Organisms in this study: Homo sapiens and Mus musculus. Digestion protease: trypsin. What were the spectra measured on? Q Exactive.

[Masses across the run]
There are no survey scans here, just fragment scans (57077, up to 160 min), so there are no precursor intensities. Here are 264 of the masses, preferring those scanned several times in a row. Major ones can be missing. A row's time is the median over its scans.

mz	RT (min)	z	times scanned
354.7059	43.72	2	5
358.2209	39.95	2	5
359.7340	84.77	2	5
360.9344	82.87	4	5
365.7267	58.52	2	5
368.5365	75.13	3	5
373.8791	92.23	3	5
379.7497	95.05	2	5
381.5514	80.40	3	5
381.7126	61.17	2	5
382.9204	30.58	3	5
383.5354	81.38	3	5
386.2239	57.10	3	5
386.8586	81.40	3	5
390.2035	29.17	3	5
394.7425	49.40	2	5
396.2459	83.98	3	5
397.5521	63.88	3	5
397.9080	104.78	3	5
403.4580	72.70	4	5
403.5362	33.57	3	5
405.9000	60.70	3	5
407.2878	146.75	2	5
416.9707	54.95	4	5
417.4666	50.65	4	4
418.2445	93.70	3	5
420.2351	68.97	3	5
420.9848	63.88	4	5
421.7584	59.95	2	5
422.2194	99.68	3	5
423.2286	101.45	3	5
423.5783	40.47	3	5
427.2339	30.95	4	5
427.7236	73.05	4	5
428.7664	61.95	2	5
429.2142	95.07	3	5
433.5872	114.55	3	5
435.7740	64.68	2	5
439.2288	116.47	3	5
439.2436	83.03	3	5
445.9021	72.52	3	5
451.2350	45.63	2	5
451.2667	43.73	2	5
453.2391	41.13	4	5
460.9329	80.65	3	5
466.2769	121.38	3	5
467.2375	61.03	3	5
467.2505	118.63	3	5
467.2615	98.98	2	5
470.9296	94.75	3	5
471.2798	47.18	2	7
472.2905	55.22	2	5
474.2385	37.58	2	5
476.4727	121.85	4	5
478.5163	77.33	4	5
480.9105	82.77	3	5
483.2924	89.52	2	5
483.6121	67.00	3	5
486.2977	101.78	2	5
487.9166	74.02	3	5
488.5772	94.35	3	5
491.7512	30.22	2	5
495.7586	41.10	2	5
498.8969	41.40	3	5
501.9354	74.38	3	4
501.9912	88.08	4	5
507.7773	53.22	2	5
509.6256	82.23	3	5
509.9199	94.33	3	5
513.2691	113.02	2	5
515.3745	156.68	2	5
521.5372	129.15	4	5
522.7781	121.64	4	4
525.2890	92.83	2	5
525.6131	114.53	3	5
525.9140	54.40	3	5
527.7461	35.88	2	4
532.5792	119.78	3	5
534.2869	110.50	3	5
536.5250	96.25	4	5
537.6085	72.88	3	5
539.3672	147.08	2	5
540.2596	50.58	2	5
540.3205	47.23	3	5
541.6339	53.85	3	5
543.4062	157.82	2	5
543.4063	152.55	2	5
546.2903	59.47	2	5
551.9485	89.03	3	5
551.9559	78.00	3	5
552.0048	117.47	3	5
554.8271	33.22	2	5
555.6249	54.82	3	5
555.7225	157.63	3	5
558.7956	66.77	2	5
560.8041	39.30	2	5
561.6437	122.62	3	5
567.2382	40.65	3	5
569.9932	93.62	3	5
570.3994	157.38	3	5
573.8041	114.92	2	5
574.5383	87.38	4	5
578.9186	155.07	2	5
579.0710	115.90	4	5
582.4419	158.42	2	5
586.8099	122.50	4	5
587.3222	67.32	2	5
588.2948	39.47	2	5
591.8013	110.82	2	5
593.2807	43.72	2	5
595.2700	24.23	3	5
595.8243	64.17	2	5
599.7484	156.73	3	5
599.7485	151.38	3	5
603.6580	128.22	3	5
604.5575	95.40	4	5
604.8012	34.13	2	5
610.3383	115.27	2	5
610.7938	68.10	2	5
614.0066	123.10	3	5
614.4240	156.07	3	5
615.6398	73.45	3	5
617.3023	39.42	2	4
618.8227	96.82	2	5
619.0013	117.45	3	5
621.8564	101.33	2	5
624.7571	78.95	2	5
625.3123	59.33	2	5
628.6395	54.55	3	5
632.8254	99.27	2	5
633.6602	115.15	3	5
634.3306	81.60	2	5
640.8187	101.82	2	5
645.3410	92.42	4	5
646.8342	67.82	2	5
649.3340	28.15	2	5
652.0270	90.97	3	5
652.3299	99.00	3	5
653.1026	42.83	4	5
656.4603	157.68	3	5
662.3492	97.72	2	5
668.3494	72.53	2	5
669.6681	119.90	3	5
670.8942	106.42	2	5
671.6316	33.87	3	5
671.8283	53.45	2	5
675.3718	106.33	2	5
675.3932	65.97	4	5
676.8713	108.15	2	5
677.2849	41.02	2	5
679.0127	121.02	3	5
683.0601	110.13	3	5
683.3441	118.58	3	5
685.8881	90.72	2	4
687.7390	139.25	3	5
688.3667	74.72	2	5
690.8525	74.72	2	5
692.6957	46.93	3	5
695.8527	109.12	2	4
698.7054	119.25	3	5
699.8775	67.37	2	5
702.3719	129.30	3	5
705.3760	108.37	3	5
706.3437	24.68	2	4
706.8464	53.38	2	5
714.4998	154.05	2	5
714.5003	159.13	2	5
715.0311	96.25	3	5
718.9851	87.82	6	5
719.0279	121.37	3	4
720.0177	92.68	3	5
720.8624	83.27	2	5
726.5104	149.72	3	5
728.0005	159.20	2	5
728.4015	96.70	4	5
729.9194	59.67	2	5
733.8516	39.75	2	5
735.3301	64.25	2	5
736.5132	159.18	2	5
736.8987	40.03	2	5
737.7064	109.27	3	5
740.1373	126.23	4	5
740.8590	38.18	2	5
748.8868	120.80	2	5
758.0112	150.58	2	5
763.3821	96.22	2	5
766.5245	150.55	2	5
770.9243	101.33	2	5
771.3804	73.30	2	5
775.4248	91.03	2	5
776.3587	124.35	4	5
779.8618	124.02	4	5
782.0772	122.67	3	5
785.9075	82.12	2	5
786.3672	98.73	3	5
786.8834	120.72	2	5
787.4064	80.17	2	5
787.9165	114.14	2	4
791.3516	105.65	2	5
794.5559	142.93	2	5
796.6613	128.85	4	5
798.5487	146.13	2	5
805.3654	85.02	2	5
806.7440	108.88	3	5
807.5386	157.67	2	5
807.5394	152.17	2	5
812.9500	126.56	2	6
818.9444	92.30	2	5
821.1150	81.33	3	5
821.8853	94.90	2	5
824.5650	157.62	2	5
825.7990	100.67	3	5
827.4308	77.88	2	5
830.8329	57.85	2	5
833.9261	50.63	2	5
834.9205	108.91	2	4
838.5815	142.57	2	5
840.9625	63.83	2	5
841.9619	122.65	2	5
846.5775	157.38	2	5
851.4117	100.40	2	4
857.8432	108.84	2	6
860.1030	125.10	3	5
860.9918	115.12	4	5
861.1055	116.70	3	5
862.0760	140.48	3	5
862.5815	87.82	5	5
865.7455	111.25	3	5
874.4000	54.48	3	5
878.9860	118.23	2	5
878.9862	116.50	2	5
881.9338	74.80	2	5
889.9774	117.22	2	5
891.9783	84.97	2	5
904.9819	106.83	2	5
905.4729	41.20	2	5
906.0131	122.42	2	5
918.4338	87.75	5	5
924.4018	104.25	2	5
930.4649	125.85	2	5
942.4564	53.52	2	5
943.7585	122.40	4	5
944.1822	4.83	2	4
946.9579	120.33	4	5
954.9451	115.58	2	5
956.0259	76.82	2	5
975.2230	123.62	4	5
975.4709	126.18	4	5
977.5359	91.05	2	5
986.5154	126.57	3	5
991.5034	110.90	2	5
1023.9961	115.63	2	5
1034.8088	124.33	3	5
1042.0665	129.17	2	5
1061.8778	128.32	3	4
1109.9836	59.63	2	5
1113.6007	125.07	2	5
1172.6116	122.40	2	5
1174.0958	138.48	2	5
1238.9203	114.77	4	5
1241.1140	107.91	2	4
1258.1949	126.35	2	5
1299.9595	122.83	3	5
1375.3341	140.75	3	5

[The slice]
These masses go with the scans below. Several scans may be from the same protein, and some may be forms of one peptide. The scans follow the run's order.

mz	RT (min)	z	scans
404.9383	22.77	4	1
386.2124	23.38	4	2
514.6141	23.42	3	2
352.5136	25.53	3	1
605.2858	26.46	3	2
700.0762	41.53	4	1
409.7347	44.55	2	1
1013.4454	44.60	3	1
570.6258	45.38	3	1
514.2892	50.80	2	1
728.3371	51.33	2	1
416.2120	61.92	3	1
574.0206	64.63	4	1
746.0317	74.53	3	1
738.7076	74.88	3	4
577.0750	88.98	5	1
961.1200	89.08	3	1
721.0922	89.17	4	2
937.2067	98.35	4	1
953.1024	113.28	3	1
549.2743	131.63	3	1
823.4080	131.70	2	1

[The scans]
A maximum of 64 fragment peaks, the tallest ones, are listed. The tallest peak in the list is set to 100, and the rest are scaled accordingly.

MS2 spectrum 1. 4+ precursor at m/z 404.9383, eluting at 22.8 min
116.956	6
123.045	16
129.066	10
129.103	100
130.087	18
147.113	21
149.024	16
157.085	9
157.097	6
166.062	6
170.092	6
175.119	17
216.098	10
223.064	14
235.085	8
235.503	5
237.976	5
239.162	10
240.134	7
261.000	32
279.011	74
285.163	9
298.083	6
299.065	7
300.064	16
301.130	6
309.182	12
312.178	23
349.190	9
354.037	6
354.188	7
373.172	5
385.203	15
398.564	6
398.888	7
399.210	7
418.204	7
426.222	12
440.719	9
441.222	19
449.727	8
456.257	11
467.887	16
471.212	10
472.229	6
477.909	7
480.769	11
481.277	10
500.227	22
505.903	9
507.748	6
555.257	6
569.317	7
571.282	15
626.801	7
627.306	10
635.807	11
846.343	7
Best match: TNMEKDEAEKEHR (prob. 99%)
Assigned peaks:
m/z 175.119: y1
m/z 216.098: b2
m/z 285.163: y4++
m/z 312.178: y2
m/z 373.172: internal EKD
m/z 385.203: y6++
m/z 440.719: y7-H2O++
m/z 441.222: y3
m/z 449.727: y7++
m/z 467.887: y11+++
m/z 505.903: y12+++
m/z 569.317: y4
m/z 571.282: y9++
m/z 626.801: y10-H2O++
m/z 627.306: y10-H2O++ 13C
m/z 635.807: y10++

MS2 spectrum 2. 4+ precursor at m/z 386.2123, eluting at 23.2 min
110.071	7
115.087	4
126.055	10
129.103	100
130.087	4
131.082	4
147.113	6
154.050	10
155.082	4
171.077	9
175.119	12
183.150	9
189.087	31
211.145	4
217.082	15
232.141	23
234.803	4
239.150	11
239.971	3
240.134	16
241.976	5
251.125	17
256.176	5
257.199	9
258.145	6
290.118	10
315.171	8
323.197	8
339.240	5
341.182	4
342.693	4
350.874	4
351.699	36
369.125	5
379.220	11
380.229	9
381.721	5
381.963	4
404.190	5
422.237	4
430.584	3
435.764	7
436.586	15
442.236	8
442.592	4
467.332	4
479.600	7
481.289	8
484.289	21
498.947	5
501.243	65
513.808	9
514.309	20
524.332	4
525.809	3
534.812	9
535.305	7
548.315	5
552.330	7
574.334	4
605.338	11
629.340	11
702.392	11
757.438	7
Best match: SEEKTPIKKPGDGR (prob. 99%)
Assigned peaks:
m/z 175.119: y1
m/z 189.087: a2
m/z 217.082: b2
m/z 232.141: y2
m/z 251.125: y5++
m/z 315.171: y6++
m/z 323.197: y9+++
m/z 339.240: internal PIK
m/z 379.220: y7++
m/z 404.190: y4
m/z 435.764: y8++
m/z 442.592: y12+++
m/z 467.332: internal PIKK
m/z 484.289: y9++
m/z 501.243: y5
m/z 525.809: y10-H2O++
m/z 534.812: y10++
m/z 629.340: y6
m/z 757.438: y7

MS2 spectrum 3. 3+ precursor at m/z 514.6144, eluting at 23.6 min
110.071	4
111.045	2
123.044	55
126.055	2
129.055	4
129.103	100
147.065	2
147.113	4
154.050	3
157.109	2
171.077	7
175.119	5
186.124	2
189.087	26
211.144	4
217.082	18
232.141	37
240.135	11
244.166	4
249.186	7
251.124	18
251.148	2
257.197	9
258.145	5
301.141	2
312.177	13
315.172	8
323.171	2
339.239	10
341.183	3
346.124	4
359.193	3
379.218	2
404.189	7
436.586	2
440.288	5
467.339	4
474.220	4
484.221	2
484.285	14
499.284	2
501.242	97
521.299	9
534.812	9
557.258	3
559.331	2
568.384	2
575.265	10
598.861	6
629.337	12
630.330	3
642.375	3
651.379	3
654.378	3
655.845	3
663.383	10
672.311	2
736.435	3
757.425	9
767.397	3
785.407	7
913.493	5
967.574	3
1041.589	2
Same neutral mass as scan 2, in a different charge state and at about the same time. Recurring here: scan 2's y5, y5++, y6, y6++, y7, y7++, y9++ and y10++.
Best match: SEEKTPIKKPGDGR (prob. 99%)
Assigned peaks:
m/z 157.109: y1-H2O
m/z 175.119: y1
m/z 189.087: a2
m/z 211.144: internal PI
m/z 217.082: b2
m/z 232.141: y2
m/z 240.135: internal EK-H2O
m/z 251.124: y5++
m/z 257.197: internal KK
m/z 258.145: internal EK
m/z 315.172: y6++
m/z 339.239: internal PIK
m/z 341.183: internal EKT-H2O
m/z 346.124: b3
m/z 359.193: internal EKT
m/z 379.218: y7++
m/z 404.189: y4
m/z 440.288: internal KTPI
m/z 474.220: b4
m/z 484.221: y5-NH3
m/z 484.285: y9++
m/z 501.242: y5
m/z 521.299: b9++
m/z 534.812: y10++
m/z 557.258: b5-H2O
m/z 575.265: b5
m/z 598.861: y11++
m/z 629.337: y6
m/z 654.378: y12-H2O++
m/z 655.845: b12++
m/z 663.383: y12++
m/z 672.311: b6
m/z 757.425: y7
m/z 767.397: b7-H2O
m/z 785.407: b7
m/z 913.493: b8
m/z 967.574: y9
m/z 1041.589: b9

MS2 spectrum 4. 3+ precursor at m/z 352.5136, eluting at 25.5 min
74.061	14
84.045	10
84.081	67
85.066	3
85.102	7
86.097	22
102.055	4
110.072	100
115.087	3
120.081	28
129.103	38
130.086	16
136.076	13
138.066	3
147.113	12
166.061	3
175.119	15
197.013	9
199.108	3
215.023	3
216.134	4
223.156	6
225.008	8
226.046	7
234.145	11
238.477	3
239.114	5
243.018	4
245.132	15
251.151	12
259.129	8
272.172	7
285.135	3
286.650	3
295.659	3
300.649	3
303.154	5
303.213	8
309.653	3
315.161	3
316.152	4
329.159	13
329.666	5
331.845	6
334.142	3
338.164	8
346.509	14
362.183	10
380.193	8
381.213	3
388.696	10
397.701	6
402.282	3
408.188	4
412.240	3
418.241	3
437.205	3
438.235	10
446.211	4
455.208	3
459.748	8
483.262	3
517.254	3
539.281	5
Best match: HLEHTGFSK (prob. 99%)
Assigned peaks:
m/z 74.061: y1++
m/z 84.045: imm(E-H2O)
m/z 84.081: imm(K-NH3)
m/z 86.097: imm(L/I)
m/z 102.055: imm(E)
m/z 110.072: imm(H)
m/z 120.081: imm(F)
m/z 129.103: y1-H2O
m/z 130.086: y1-NH3
m/z 147.113: y1
m/z 216.134: y2-H2O
m/z 223.156: a2
m/z 234.145: y2
m/z 239.114: internal HT
m/z 251.151: b2
m/z 259.129: b4++
m/z 300.649: b5-H2O++
m/z 309.653: b5++
m/z 329.159: b6-H2O++
m/z 329.666: y6-H2O++
m/z 338.164: b6++
m/z 346.509: prec-H2O+++
m/z 362.183: b3-H2O
m/z 380.193: b3
m/z 381.213: y3
m/z 438.235: y4
m/z 446.211: b8-H2O++
m/z 517.254: b4
m/z 539.281: y5

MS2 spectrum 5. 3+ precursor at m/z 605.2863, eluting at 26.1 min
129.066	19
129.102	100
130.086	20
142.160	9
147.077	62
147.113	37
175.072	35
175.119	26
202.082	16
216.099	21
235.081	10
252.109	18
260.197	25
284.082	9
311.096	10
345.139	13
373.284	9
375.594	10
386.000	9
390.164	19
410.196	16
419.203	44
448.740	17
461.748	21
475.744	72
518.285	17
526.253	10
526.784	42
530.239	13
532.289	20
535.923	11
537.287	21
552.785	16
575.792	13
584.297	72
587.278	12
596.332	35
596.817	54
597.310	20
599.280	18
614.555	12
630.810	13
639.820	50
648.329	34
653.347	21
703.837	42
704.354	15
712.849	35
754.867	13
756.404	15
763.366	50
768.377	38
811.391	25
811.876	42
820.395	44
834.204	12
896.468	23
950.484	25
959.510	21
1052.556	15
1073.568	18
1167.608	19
Best match: SSNTEQN[Deamidated]GVKDNNHLR (prob. 99%)
Assigned peaks:
m/z 147.077: a2
m/z 175.072: b2
m/z 175.119: y1
m/z 202.082: internal SN
m/z 216.099: internal NT
m/z 252.109: internal NH
m/z 345.139: internal NTE
m/z 390.164: b4
m/z 448.740: y7++
m/z 526.784: y9++
m/z 575.792: y10-NH3++
m/z 584.297: y10++
m/z 599.280: prec-H2O+++
m/z 639.820: y11-NH3++
m/z 648.329: y11++
m/z 653.347: y5
m/z 703.837: y12-H2O++
m/z 712.849: y12++
m/z 754.867: y13-NH3++
m/z 763.366: y13++
m/z 768.377: y6
m/z 811.391: y14-H2O++
m/z 811.876: y14-NH3++
m/z 820.395: y14++
m/z 896.468: y7
m/z 1052.556: y9

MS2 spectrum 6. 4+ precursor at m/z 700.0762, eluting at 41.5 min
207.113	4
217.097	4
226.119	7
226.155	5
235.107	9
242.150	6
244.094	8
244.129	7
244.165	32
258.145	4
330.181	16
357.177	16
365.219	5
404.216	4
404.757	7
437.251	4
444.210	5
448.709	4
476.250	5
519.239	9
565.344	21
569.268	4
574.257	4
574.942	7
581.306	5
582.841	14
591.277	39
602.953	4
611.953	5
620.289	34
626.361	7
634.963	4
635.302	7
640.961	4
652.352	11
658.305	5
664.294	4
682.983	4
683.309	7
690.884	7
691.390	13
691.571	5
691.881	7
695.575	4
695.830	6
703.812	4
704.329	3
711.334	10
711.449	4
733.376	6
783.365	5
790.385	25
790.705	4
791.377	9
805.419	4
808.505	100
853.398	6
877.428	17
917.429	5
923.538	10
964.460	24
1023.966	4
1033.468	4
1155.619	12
Best match: [Acetyl]-AADKPADQGAEKHEGTGQSSGITDQEK (prob. 90%)
Assigned peaks:
m/z 258.145: y2-H2O
m/z 404.216: y3
m/z 448.709: b9++
m/z 519.239: y4
m/z 569.268: b17+++
m/z 611.953: b18+++
m/z 620.289: y5
m/z 640.961: b19+++
m/z 695.575: prec-H2O++++
m/z 695.830: prec-NH3++++
m/z 711.334: b7
m/z 733.376: y6
m/z 790.385: y7
m/z 790.705: y23+++
m/z 853.398: b17++
m/z 877.428: y8
m/z 917.429: b18++
m/z 964.460: y9
m/z 1023.966: b21-H2O++
Probable second peptide in the scan: FSLQDPPNKKPK [z=2] - b2 235.107, y2 244.165, b4 476.250, b5 591.277, y6 711.449, y7 808.505, y8 923.538, b10 1155.619

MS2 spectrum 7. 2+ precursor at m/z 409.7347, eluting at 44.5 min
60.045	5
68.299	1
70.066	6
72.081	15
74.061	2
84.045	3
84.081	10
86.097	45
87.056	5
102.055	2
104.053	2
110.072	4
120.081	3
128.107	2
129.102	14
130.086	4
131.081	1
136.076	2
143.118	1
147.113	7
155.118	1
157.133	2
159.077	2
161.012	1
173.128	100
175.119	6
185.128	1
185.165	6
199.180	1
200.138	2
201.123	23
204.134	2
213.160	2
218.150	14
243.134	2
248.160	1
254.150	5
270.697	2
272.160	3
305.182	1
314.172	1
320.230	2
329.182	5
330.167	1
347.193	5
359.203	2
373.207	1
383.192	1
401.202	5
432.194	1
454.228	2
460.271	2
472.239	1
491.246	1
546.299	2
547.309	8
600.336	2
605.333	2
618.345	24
Best match: SLASIEAK (prob. 99%)
Assigned peaks:
m/z 60.045: a1
m/z 84.045: imm(E-H2O)
m/z 84.081: imm(K-NH3)
m/z 86.097: imm(L/I)
m/z 102.055: imm(E)
m/z 129.102: y1-H2O
m/z 130.086: y1-NH3
m/z 131.081: internal AS-CO
m/z 147.113: y1
m/z 157.133: internal LA-CO
m/z 159.077: internal AS
m/z 173.128: a2
m/z 185.128: internal LA
m/z 200.138: y2-H2O
m/z 201.123: b2
m/z 218.150: y2
m/z 243.134: internal IE
m/z 254.150: b3-H2O
m/z 272.160: b3
m/z 314.172: internal IEA
m/z 329.182: y3-H2O
m/z 330.167: y3-NH3
m/z 347.193: y3
m/z 401.202: internal ASIE
m/z 547.309: y5
m/z 600.336: y6-H2O
m/z 618.345: y6

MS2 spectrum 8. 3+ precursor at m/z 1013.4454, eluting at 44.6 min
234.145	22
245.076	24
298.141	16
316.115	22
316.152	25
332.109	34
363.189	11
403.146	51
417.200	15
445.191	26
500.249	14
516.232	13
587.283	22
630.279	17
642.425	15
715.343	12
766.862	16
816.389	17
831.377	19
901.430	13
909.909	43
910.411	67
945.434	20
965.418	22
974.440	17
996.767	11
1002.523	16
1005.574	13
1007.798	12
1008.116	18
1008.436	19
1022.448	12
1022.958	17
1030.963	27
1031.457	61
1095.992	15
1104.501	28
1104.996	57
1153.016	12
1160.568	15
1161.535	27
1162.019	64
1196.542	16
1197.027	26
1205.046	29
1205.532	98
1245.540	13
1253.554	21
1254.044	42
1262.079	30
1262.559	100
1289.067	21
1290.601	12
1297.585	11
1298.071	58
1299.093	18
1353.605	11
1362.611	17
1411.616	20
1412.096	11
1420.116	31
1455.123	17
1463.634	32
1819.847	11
Best match: ISDEANSNFNQGTENEQSKETQSHESK (prob. 99%)
Assigned peaks:
m/z 234.145: y2
m/z 298.141: b3-H2O
m/z 316.115: internal DEA
m/z 316.152: b3
m/z 332.109: internal SDE
m/z 363.189: y3
m/z 403.146: internal SDEA
m/z 417.200: a4
m/z 445.191: b4
m/z 500.249: y4
m/z 516.232: b5
m/z 587.283: y5
m/z 630.279: b6
m/z 715.343: y6
m/z 816.389: y7
m/z 909.909: y16++
m/z 910.411: y16++ 13C
m/z 945.434: y8
m/z 965.418: y17-NH3++
m/z 1022.448: y18-NH3++
m/z 1022.958: y18-NH3++ 13C
m/z 1030.963: y18++
m/z 1031.457: y18++ 13C
m/z 1095.992: y19-NH3++
m/z 1104.501: y19++
m/z 1104.996: y19++ 13C
m/z 1153.016: y20-NH3++
m/z 1160.568: y10
m/z 1161.535: y20++
m/z 1196.542: y21-NH3++
m/z 1205.046: y21++
m/z 1253.554: y22-NH3++
m/z 1262.079: y22++
m/z 1289.067: y23-NH3++
m/z 1297.585: y23++
m/z 1353.605: y24-NH3++

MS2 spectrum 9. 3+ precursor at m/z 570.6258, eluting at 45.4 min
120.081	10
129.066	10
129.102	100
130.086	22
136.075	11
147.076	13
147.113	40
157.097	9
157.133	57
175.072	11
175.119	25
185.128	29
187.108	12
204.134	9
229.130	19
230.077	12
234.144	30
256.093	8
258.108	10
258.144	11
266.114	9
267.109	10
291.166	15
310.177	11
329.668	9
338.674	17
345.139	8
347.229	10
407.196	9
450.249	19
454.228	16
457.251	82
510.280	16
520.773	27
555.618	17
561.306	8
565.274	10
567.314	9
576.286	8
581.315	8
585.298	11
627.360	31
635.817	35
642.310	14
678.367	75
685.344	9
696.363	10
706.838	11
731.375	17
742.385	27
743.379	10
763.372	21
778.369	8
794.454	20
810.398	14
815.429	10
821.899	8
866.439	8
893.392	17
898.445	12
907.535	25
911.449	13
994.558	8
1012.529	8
Best match: ALIEHEM[Oxidation]KN[Deamidated]GIPANR (prob. 98%)
Assigned peaks:
m/z 157.133: a2
m/z 175.119: y1
m/z 185.128: b2
m/z 229.130: y4++
m/z 457.251: y4
m/z 565.274: y10-NH3++
m/z 627.360: y6
m/z 642.310: y11++
m/z 706.838: y12++
m/z 731.375: y13-CH4SO++
m/z 742.385: y7
m/z 763.372: y13++

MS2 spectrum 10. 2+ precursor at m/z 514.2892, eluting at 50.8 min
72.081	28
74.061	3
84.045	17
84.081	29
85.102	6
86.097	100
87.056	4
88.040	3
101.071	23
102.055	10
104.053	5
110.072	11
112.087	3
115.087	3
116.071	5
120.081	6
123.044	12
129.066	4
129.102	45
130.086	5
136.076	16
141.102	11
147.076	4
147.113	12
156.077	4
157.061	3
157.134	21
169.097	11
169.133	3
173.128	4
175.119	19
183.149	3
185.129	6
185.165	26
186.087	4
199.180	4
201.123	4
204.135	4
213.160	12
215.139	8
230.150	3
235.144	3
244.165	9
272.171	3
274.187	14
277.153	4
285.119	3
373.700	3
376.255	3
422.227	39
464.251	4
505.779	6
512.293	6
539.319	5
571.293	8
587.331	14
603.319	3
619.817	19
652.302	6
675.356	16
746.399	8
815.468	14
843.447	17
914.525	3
Best match: AIPAYSHLR (prob. 99%)
Assigned peaks:
m/z 86.097: imm(L/I)
m/z 110.072: imm(H)
m/z 112.087: imm(R-NH3)
m/z 136.076: imm(Y)
m/z 157.134: a2
m/z 175.119: y1
m/z 185.129: b2
m/z 373.700: y6++
m/z 422.227: y7++
m/z 505.779: prec-NH3++
m/z 512.293: y4
m/z 603.319: b6
m/z 675.356: y5
m/z 746.399: y6
m/z 843.447: y7

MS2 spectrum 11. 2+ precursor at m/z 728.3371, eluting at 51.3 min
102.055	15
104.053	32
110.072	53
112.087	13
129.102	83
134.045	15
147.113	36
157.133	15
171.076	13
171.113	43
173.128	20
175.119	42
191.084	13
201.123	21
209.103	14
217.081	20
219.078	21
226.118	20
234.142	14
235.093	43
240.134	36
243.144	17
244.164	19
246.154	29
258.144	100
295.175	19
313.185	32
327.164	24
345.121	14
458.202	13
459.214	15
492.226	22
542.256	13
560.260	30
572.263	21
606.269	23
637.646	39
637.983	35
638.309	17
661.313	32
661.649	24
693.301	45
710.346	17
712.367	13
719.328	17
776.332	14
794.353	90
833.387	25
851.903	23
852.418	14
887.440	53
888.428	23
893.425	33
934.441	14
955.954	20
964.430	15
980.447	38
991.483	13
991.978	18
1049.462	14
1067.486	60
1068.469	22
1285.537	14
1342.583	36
Best match: IGSMSSVTSNKETD (prob. 99%)
Assigned peaks:
m/z 102.055: imm(E)
m/z 104.053: imm(M)
m/z 134.045: y1
m/z 171.113: b2
m/z 173.128: internal VT-CO
m/z 191.084: internal SM-CO
m/z 201.123: internal VT
m/z 217.081: y2-H2O
m/z 219.078: internal SM
m/z 235.093: y2
m/z 240.134: b3-H2O
m/z 243.144: internal NK
m/z 258.144: b3
m/z 458.202: b5-H2O
m/z 492.226: y4
m/z 606.269: y5
m/z 693.301: y6
m/z 719.328: prec-H2O++
m/z 776.332: y7-H2O
m/z 794.353: y7
m/z 893.425: y8
m/z 964.430: b10
m/z 980.447: y9
m/z 1049.462: y10-H2O
m/z 1067.486: y10
m/z 1285.537: y12
m/z 1342.583: y13

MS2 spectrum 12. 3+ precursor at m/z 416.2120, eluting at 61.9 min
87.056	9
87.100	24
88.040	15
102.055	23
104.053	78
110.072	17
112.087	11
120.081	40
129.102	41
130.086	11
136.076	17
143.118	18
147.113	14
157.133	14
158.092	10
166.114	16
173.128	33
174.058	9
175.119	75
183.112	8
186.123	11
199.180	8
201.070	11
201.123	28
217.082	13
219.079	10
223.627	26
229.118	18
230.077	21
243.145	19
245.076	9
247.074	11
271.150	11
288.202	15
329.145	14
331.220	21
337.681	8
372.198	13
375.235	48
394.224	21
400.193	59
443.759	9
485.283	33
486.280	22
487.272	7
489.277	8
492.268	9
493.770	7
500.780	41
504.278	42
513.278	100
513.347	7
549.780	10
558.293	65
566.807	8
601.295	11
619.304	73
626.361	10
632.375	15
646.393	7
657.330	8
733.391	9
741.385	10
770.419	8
Best match: MDNVLIDDRR (prob. 99%)
Assigned peaks:
m/z 87.056: imm(N)
m/z 88.040: imm(D)
m/z 104.053: imm(M)
m/z 112.087: imm(R-NH3)
m/z 158.092: y1-NH3
m/z 166.114: y2++
m/z 175.119: y1
m/z 219.079: a2
m/z 223.627: y3++
m/z 247.074: b2
m/z 329.145: internal DNV
m/z 331.220: y2
m/z 337.681: y5++
m/z 394.224: y6++
m/z 443.759: y7++
m/z 492.268: y8-NH3++
m/z 500.780: y8++
m/z 549.780: y9-NH3++
m/z 558.293: y9++
m/z 657.330: y5-NH3
m/z 770.419: y6-NH3
Probable second peptide in the scan: NREILDESLR [z=3] - b2 271.150, y2 288.202, y3 375.235, b3 400.193, y4 504.278, b4 513.278, y5 619.304, b5 626.361, b6 741.385

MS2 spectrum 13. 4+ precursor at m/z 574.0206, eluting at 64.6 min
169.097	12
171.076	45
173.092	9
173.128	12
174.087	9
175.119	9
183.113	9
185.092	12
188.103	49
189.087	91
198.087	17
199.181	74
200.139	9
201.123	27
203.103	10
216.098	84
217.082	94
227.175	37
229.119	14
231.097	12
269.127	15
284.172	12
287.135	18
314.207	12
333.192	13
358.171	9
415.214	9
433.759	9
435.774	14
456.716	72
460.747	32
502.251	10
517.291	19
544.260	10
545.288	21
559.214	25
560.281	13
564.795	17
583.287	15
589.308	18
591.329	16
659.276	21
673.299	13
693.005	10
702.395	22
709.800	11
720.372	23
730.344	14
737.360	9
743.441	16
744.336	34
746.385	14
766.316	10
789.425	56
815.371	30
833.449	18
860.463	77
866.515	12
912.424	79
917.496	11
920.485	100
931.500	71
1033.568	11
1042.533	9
Best match: SEVEEGHGKLPSMPAAEEMHK (prob. 90%)
Assigned peaks:
m/z 189.087: a2
m/z 217.082: b2
m/z 284.172: y2
m/z 415.214: y3
m/z 456.716: y8++
m/z 544.260: y4
m/z 673.299: y5
m/z 693.005: y19+++
m/z 744.336: y6
m/z 815.371: y7
m/z 912.424: y8
Probable second peptide in the scan: NTAASLQQWK [z=2] - b2 216.098, b3 287.135, y2 333.192, b4 358.171, y4 589.308, y5 702.395, y6 789.425, y7 860.463, y8 931.500

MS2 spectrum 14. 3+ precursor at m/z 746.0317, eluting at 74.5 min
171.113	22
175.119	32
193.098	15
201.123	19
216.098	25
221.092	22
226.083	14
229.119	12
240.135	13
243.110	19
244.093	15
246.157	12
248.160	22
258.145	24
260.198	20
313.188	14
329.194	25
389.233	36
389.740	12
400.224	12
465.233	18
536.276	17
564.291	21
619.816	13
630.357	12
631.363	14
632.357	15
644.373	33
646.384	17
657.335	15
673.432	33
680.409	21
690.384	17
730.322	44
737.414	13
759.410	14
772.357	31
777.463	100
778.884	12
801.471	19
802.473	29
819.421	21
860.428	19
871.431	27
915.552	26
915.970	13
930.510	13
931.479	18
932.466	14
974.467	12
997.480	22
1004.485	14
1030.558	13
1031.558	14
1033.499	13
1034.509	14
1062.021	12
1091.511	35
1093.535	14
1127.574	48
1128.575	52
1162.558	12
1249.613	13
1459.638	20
Best match: IGSMSSVTSNKETDPPPPLTR, carrying a sodium ion in place of a proton (+21.982 Da) at an undetermined site (prob. 40%)
Assigned peaks:
m/z 171.113: b2
m/z 175.119: y1
m/z 240.135: b3-H2O
m/z 258.145: b3
m/z 389.233: y7++
m/z 680.409: y6
m/z 730.322: b14++
m/z 777.463: y7
m/z 778.884: y14-H2O++
m/z 1033.499: y19++
m/z 1459.638: b14

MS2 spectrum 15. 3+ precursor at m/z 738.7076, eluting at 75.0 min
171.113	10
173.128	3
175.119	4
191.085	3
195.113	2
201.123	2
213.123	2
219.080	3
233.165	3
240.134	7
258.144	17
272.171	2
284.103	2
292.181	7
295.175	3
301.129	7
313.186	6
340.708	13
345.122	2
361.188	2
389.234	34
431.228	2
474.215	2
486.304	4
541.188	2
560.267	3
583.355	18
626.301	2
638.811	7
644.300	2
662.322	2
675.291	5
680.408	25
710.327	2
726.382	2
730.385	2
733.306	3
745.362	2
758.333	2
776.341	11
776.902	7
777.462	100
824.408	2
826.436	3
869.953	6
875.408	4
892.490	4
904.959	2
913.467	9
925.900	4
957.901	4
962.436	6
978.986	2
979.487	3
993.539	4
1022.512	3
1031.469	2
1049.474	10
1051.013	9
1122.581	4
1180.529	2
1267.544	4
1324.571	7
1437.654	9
Against scan 11, the neutral mass is about 758.44 Da heavier. Shared peaks include scan 11's b2 and b3. Moved by the same mass: scan 11's y1 to 892.490 (y8 here), y2 to 993.539 (y9 here).
Best match: IGSMSSVTSNKETDPPPPLTR (prob. 99%)
Assigned peaks:
m/z 171.113: b2
m/z 173.128: internal VT-CO
m/z 175.119: y1
m/z 191.085: internal SM-CO
m/z 195.113: internal PP
m/z 201.123: internal VT
m/z 219.080: internal SM
m/z 240.134: b3-H2O
m/z 258.144: b3
m/z 292.181: y5++
m/z 340.708: y6++
m/z 389.234: y7++
m/z 431.228: internal TSNK
m/z 486.304: y4
m/z 583.355: y5
m/z 644.300: b7-H2O
m/z 662.322: b7
m/z 680.408: y6
m/z 710.327: b14-H2O++
m/z 726.382: y13++
m/z 745.362: b8-H2O
m/z 776.902: y14++
m/z 777.462: y7
m/z 826.436: y15++
m/z 869.953: y16++
m/z 892.490: y8
m/z 904.959: y17-NH3++
m/z 913.467: y17++
m/z 978.986: y18++
m/z 979.487: y18++ 13C
m/z 993.539: y9
m/z 1022.512: y19++
m/z 1051.013: y20++
m/z 1122.581: y10
m/z 1437.654: b14

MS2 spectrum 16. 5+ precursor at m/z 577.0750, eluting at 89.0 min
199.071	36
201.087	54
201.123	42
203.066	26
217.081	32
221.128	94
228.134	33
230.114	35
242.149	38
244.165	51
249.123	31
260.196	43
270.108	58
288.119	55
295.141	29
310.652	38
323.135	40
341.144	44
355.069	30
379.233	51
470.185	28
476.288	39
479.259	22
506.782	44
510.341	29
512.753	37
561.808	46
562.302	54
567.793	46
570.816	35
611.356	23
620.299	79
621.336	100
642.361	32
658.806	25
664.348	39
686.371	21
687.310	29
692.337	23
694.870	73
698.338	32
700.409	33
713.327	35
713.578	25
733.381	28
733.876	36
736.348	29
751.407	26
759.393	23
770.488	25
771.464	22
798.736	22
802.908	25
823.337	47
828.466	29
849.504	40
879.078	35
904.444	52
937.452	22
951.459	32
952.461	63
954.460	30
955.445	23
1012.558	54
Best match: EASAESDVGKSSESEFTQYTTHHILK (prob. 99%)
Assigned peaks:
m/z 201.087: b2
m/z 230.114: internal ASA
m/z 260.196: y2
m/z 270.108: b3-H2O
m/z 288.119: b3
m/z 341.144: b4-H2O
m/z 470.185: b5-H2O
m/z 506.782: y8++
m/z 510.341: y4
m/z 561.808: y9-H2O++
m/z 562.302: y9-NH3++
m/z 570.816: y9++
m/z 621.336: y10++
m/z 694.870: y11++
m/z 759.393: y12++
m/z 802.908: y13++
m/z 849.504: y7
m/z 954.460: y16++
m/z 1012.558: y8

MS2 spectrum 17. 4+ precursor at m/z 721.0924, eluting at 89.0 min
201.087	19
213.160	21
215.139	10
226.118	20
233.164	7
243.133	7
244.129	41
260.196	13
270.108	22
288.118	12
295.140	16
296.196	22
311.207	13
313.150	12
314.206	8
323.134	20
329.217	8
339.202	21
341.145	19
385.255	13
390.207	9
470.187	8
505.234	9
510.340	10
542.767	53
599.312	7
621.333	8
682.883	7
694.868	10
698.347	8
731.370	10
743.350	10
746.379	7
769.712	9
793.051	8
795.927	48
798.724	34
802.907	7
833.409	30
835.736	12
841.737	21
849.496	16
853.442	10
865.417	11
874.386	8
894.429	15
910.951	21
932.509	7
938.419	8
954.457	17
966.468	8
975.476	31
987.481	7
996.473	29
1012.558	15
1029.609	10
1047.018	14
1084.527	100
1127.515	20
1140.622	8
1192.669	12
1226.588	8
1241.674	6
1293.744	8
The same neutral mass as scan 16, in a different charge state and at about the same time. Recurring here: that scan's y2, y4, y7, y8, y10++, y11++, y13++ and y16++.
Best match: EASAESDVGKSSESEFTQYTTHHILK (prob. 99%)
Assigned peaks:
m/z 201.087: b2
m/z 260.196: y2
m/z 270.108: b3-H2O
m/z 288.118: b3
m/z 341.145: b4-H2O
m/z 470.187: b5-H2O
m/z 510.340: y4
m/z 621.333: y10++
m/z 694.868: y11++
m/z 698.347: y18+++
m/z 731.370: y19+++
m/z 769.712: y20+++
m/z 798.724: y21+++
m/z 802.907: y13++
m/z 841.737: y22+++
m/z 849.496: y7
m/z 865.417: y23+++
m/z 894.429: y24+++
m/z 910.951: y15++
m/z 954.457: y16++
m/z 1012.558: y8
m/z 1047.018: y18++
m/z 1140.622: y9
m/z 1241.674: y10

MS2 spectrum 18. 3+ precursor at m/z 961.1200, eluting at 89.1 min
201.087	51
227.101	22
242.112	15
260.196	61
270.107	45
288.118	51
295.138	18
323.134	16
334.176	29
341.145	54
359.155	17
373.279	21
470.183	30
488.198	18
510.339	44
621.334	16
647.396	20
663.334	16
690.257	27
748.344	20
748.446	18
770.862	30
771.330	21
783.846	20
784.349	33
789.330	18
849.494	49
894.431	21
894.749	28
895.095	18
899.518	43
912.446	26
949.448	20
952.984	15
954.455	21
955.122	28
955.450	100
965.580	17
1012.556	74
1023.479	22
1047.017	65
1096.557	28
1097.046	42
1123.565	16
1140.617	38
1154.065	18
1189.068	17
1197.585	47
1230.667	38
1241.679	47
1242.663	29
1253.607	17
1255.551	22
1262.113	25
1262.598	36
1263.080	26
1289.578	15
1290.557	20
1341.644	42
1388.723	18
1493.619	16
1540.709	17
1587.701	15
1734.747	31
Same neutral mass as scan 16, at another charge and at about the same time. The peaks in common include scan 16's b2, b3, y2, y4, y7, y8, y10++ and y16++.
Best match: EASAESDVGKSSESEFTQYTTHHILK (prob. 99%)
Assigned peaks:
m/z 201.087: b2
m/z 260.196: y2
m/z 270.107: b3-H2O
m/z 288.118: b3
m/z 341.145: b4-H2O
m/z 359.155: b4
m/z 373.279: y3
m/z 470.183: b5-H2O
m/z 488.198: b5
m/z 510.339: y4
m/z 621.334: y10++
m/z 647.396: y5
m/z 690.257: b7
m/z 748.446: y6
m/z 789.330: b8
m/z 849.494: y7
m/z 894.431: y24+++
m/z 954.455: y16++
m/z 955.122: prec-H2O+++
m/z 955.450: prec-NH3+++
m/z 1012.556: y8
m/z 1047.017: y18++
m/z 1096.557: y19++
m/z 1140.617: y9
m/z 1154.065: y20++
m/z 1189.068: y21-NH3++
m/z 1197.585: y21++
m/z 1262.113: y22++
m/z 1388.723: y11
m/z 1493.619: b15

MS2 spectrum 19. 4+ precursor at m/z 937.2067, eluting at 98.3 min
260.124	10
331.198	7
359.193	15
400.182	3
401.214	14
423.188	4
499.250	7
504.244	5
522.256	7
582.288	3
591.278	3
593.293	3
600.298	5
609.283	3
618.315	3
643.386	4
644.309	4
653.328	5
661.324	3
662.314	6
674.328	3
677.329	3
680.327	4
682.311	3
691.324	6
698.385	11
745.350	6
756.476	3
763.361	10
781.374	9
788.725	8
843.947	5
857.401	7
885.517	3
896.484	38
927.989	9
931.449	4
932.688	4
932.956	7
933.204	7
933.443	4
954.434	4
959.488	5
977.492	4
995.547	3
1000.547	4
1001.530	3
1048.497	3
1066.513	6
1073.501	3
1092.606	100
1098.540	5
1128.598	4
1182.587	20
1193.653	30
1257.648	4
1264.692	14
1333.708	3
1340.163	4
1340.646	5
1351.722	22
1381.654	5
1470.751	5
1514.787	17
Best match: SEVEEGHGKLPSMPAAEEMHKNVEQDELQQVIR isolated at M+1 (prob. 90%)
Assigned peaks:
m/z 582.288: b11++
m/z 643.386: y5
m/z 682.311: b13-H2O++
m/z 691.324: b13++
m/z 756.476: y6
m/z 788.725: y20+++
m/z 885.517: y7
m/z 931.449: y24+++
m/z 932.688: prec-NH3++++
m/z 1000.547: y8
m/z 1048.497: b10-H2O
m/z 1066.513: b10
m/z 1098.540: y18++
m/z 1128.598: y9
m/z 1182.587: y20++
m/z 1257.648: y10
m/z 1340.163: y23++
m/z 1381.654: b13
m/z 1470.751: y12

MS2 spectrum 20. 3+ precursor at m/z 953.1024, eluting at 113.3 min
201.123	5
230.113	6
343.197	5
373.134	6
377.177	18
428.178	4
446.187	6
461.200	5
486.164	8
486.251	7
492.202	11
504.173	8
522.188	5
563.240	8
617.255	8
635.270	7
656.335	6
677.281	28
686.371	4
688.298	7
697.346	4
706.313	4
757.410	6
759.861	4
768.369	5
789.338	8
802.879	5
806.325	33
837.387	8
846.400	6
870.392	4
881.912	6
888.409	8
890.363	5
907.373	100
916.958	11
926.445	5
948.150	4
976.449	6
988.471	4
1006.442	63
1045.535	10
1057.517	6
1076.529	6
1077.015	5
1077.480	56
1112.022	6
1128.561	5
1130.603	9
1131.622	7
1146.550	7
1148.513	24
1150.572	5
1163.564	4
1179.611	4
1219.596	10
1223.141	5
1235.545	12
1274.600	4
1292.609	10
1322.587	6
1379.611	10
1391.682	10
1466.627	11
Best match: ESSSMLATVKEEVSGSSAAVTENADSDR (prob. 99%)
Assigned peaks:
m/z 201.123: internal TV
m/z 230.113: internal SAA
m/z 343.197: internal AAVT
m/z 373.134: b4-H2O
m/z 377.177: y3
m/z 492.202: y4
m/z 504.173: b5-H2O
m/z 522.188: b5
m/z 563.240: y5
m/z 617.255: b6-H2O
m/z 635.270: b6
m/z 677.281: y6
m/z 688.298: b7-H2O
m/z 706.313: b7
m/z 759.861: b15-NH3++
m/z 768.369: b15++
m/z 789.338: b8-H2O
m/z 802.879: b16-H2O++
m/z 806.325: y7
m/z 846.400: b17-H2O++
m/z 881.912: b18-H2O++
m/z 888.409: b9-H2O
m/z 890.363: y8-NH3
m/z 907.373: y8
m/z 926.445: b19++
m/z 976.449: y19++
m/z 1006.442: y9
m/z 1077.480: y10
m/z 1112.022: y22++
m/z 1146.550: b11-NH3
m/z 1148.513: y11
m/z 1163.564: b11
m/z 1235.545: y12
m/z 1274.600: b12-H2O
m/z 1292.609: b12
m/z 1322.587: y13
m/z 1379.611: y14
m/z 1391.682: b13
m/z 1466.627: y15

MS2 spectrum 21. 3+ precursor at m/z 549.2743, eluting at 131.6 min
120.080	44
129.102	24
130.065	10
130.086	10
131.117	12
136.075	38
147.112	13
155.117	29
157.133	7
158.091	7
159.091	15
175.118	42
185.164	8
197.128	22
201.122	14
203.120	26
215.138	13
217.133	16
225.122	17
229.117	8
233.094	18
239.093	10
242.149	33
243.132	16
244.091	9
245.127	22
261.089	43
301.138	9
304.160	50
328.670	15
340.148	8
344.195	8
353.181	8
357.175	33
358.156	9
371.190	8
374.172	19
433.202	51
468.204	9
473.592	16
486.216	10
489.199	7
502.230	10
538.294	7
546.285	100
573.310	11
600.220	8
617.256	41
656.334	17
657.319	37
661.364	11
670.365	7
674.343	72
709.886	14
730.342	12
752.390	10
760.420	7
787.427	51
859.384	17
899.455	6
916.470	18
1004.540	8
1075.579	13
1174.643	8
Best match: MELQDLELQLEER (prob. 99%)
Assigned peaks:
m/z 158.091: y1-NH3
m/z 175.118: y1
m/z 201.122: internal DL-CO
m/z 215.138: internal EL-CO
m/z 225.122: internal EL-H2O
m/z 229.117: internal DL
m/z 233.094: a2
m/z 242.149: internal LQ
m/z 243.132: internal EL
m/z 244.091: internal QD
m/z 261.089: b2
m/z 304.160: y2
m/z 328.670: y5-H2O++
m/z 353.181: internal ELQ-H2O
m/z 357.175: internal LQD
m/z 371.190: internal ELQ
m/z 374.172: b3
m/z 433.202: y3
m/z 486.216: internal ELQD
m/z 502.230: b4
m/z 546.285: y4
m/z 617.256: b5
m/z 656.334: y5-H2O
m/z 657.319: y5-NH3
m/z 674.343: y5
m/z 730.342: b6
m/z 787.427: y6
m/z 859.384: b7
m/z 916.470: y7

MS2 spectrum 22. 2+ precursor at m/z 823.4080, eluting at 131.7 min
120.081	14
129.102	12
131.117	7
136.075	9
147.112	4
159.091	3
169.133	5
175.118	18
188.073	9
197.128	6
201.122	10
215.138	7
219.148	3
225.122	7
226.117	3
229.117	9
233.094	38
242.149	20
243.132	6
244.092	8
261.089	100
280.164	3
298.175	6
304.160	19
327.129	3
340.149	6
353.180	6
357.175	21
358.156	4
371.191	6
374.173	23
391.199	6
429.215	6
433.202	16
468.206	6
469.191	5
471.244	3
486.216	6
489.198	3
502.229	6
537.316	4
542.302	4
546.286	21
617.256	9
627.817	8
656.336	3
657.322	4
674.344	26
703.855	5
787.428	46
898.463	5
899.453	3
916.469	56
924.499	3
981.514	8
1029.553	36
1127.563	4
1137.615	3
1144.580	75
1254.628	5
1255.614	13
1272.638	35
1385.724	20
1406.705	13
The same neutral mass as scan 21, in a different charge state and at about the same time. Shared peaks include scan 21's b5, y1, y2, y3, y4, y5, y6 and y7.
Best match: MELQDLELQLEER (prob. 99%)
Assigned peaks:
m/z 175.118: y1
m/z 201.122: internal DL-CO
m/z 215.138: internal EL-CO
m/z 225.122: internal EL-H2O
m/z 229.117: internal DL
m/z 233.094: a2
m/z 242.149: internal LQ
m/z 243.132: internal EL
m/z 244.092: internal QD
m/z 261.089: b2
m/z 304.160: y2
m/z 353.180: internal ELQ-H2O
m/z 357.175: internal LQD
m/z 371.191: internal ELQ
m/z 374.173: b3
m/z 433.202: y3
m/z 471.244: internal DLEL
m/z 486.216: internal ELQD
m/z 502.229: b4
m/z 546.286: y4
m/z 617.256: b5
m/z 627.817: y10-H2O++
m/z 656.336: y5-H2O
m/z 657.322: y5-NH3
m/z 674.344: y5
m/z 787.428: y6
m/z 898.463: y7-H2O
m/z 916.469: y7
m/z 1029.553: y8
m/z 1127.563: y9-NH3
m/z 1144.580: y9
m/z 1254.628: y10-H2O
m/z 1255.614: y10-NH3
m/z 1272.638: y10
m/z 1385.724: y11

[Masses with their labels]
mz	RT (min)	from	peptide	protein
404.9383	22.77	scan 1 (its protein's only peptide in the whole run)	TNMEKDEAEKEHR	SDCCAG8 (rests on one peptide)
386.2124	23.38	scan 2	SEEKTPIKKPGDGR	STAU1
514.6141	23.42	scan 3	SEEKTPIKKPGDGR	STAU1
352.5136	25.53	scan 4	HLEHTGFSK	IREB2
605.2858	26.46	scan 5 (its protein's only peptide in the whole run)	SSNTEQN[Deamidated]GVKDNNHLR	TDRD3 (or a close relative) (rests on one peptide)
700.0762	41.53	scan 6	[Acetyl]-AADKPADQGAEKHEGTGQSSGITDQEK	CNOT10
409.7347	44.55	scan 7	SLASIEAK	ITPRID2
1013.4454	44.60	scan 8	ISDEANSNFNQGTENEQSKETQSHESK	ITPRID2
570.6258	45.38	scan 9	ALIEHEM[Oxidation]KN[Deamidated]GIPANR	LYPLA2
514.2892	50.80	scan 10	AIPAYSHLR	FAT1
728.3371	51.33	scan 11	IGSMSSVTSNKETD	ITPRID2
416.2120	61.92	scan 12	MDNVLIDDRR	PPIL4
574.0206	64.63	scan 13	SEVEEGHGKLPSMPAAEEMHK	ITPRID2
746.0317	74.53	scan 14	IGSMSSVTSNKETDPPPPLTR with a sodium ion in place of a proton (+21.982 Da) (unlocalised) (only a guess)	ITPRID2, if the peptide is right
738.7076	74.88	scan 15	IGSMSSVTSNKETDPPPPLTR	ITPRID2
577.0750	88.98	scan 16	EASAESDVGKSSESEFTQYTTHHILK	ITPRID2
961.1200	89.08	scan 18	EASAESDVGKSSESEFTQYTTHHILK	ITPRID2
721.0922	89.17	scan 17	EASAESDVGKSSESEFTQYTTHHILK	ITPRID2
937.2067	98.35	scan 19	SEVEEGHGKLPSMPAAEEMHKNVEQDELQQVIR isolated at M+1	ITPRID2
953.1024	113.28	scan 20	ESSSMLATVKEEVSGSSAAVTENADSDR	ITPRID2
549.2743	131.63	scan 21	MELQDLELQLEER	ITPRID2
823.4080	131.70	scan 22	MELQDLELQLEER	ITPRID2

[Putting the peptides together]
- Scans 7, 8, 11, 13, 15, 16, 17, 18, 19, 20, 21 and 22: 9 peptides of Protein ITPRID2 (ITPRID2, P28290). These scans cover residues 268-288, 351-405, 639-672, 1013-1025 and 1192-1224 of its 1259 residues. Scan 14 may belong here too.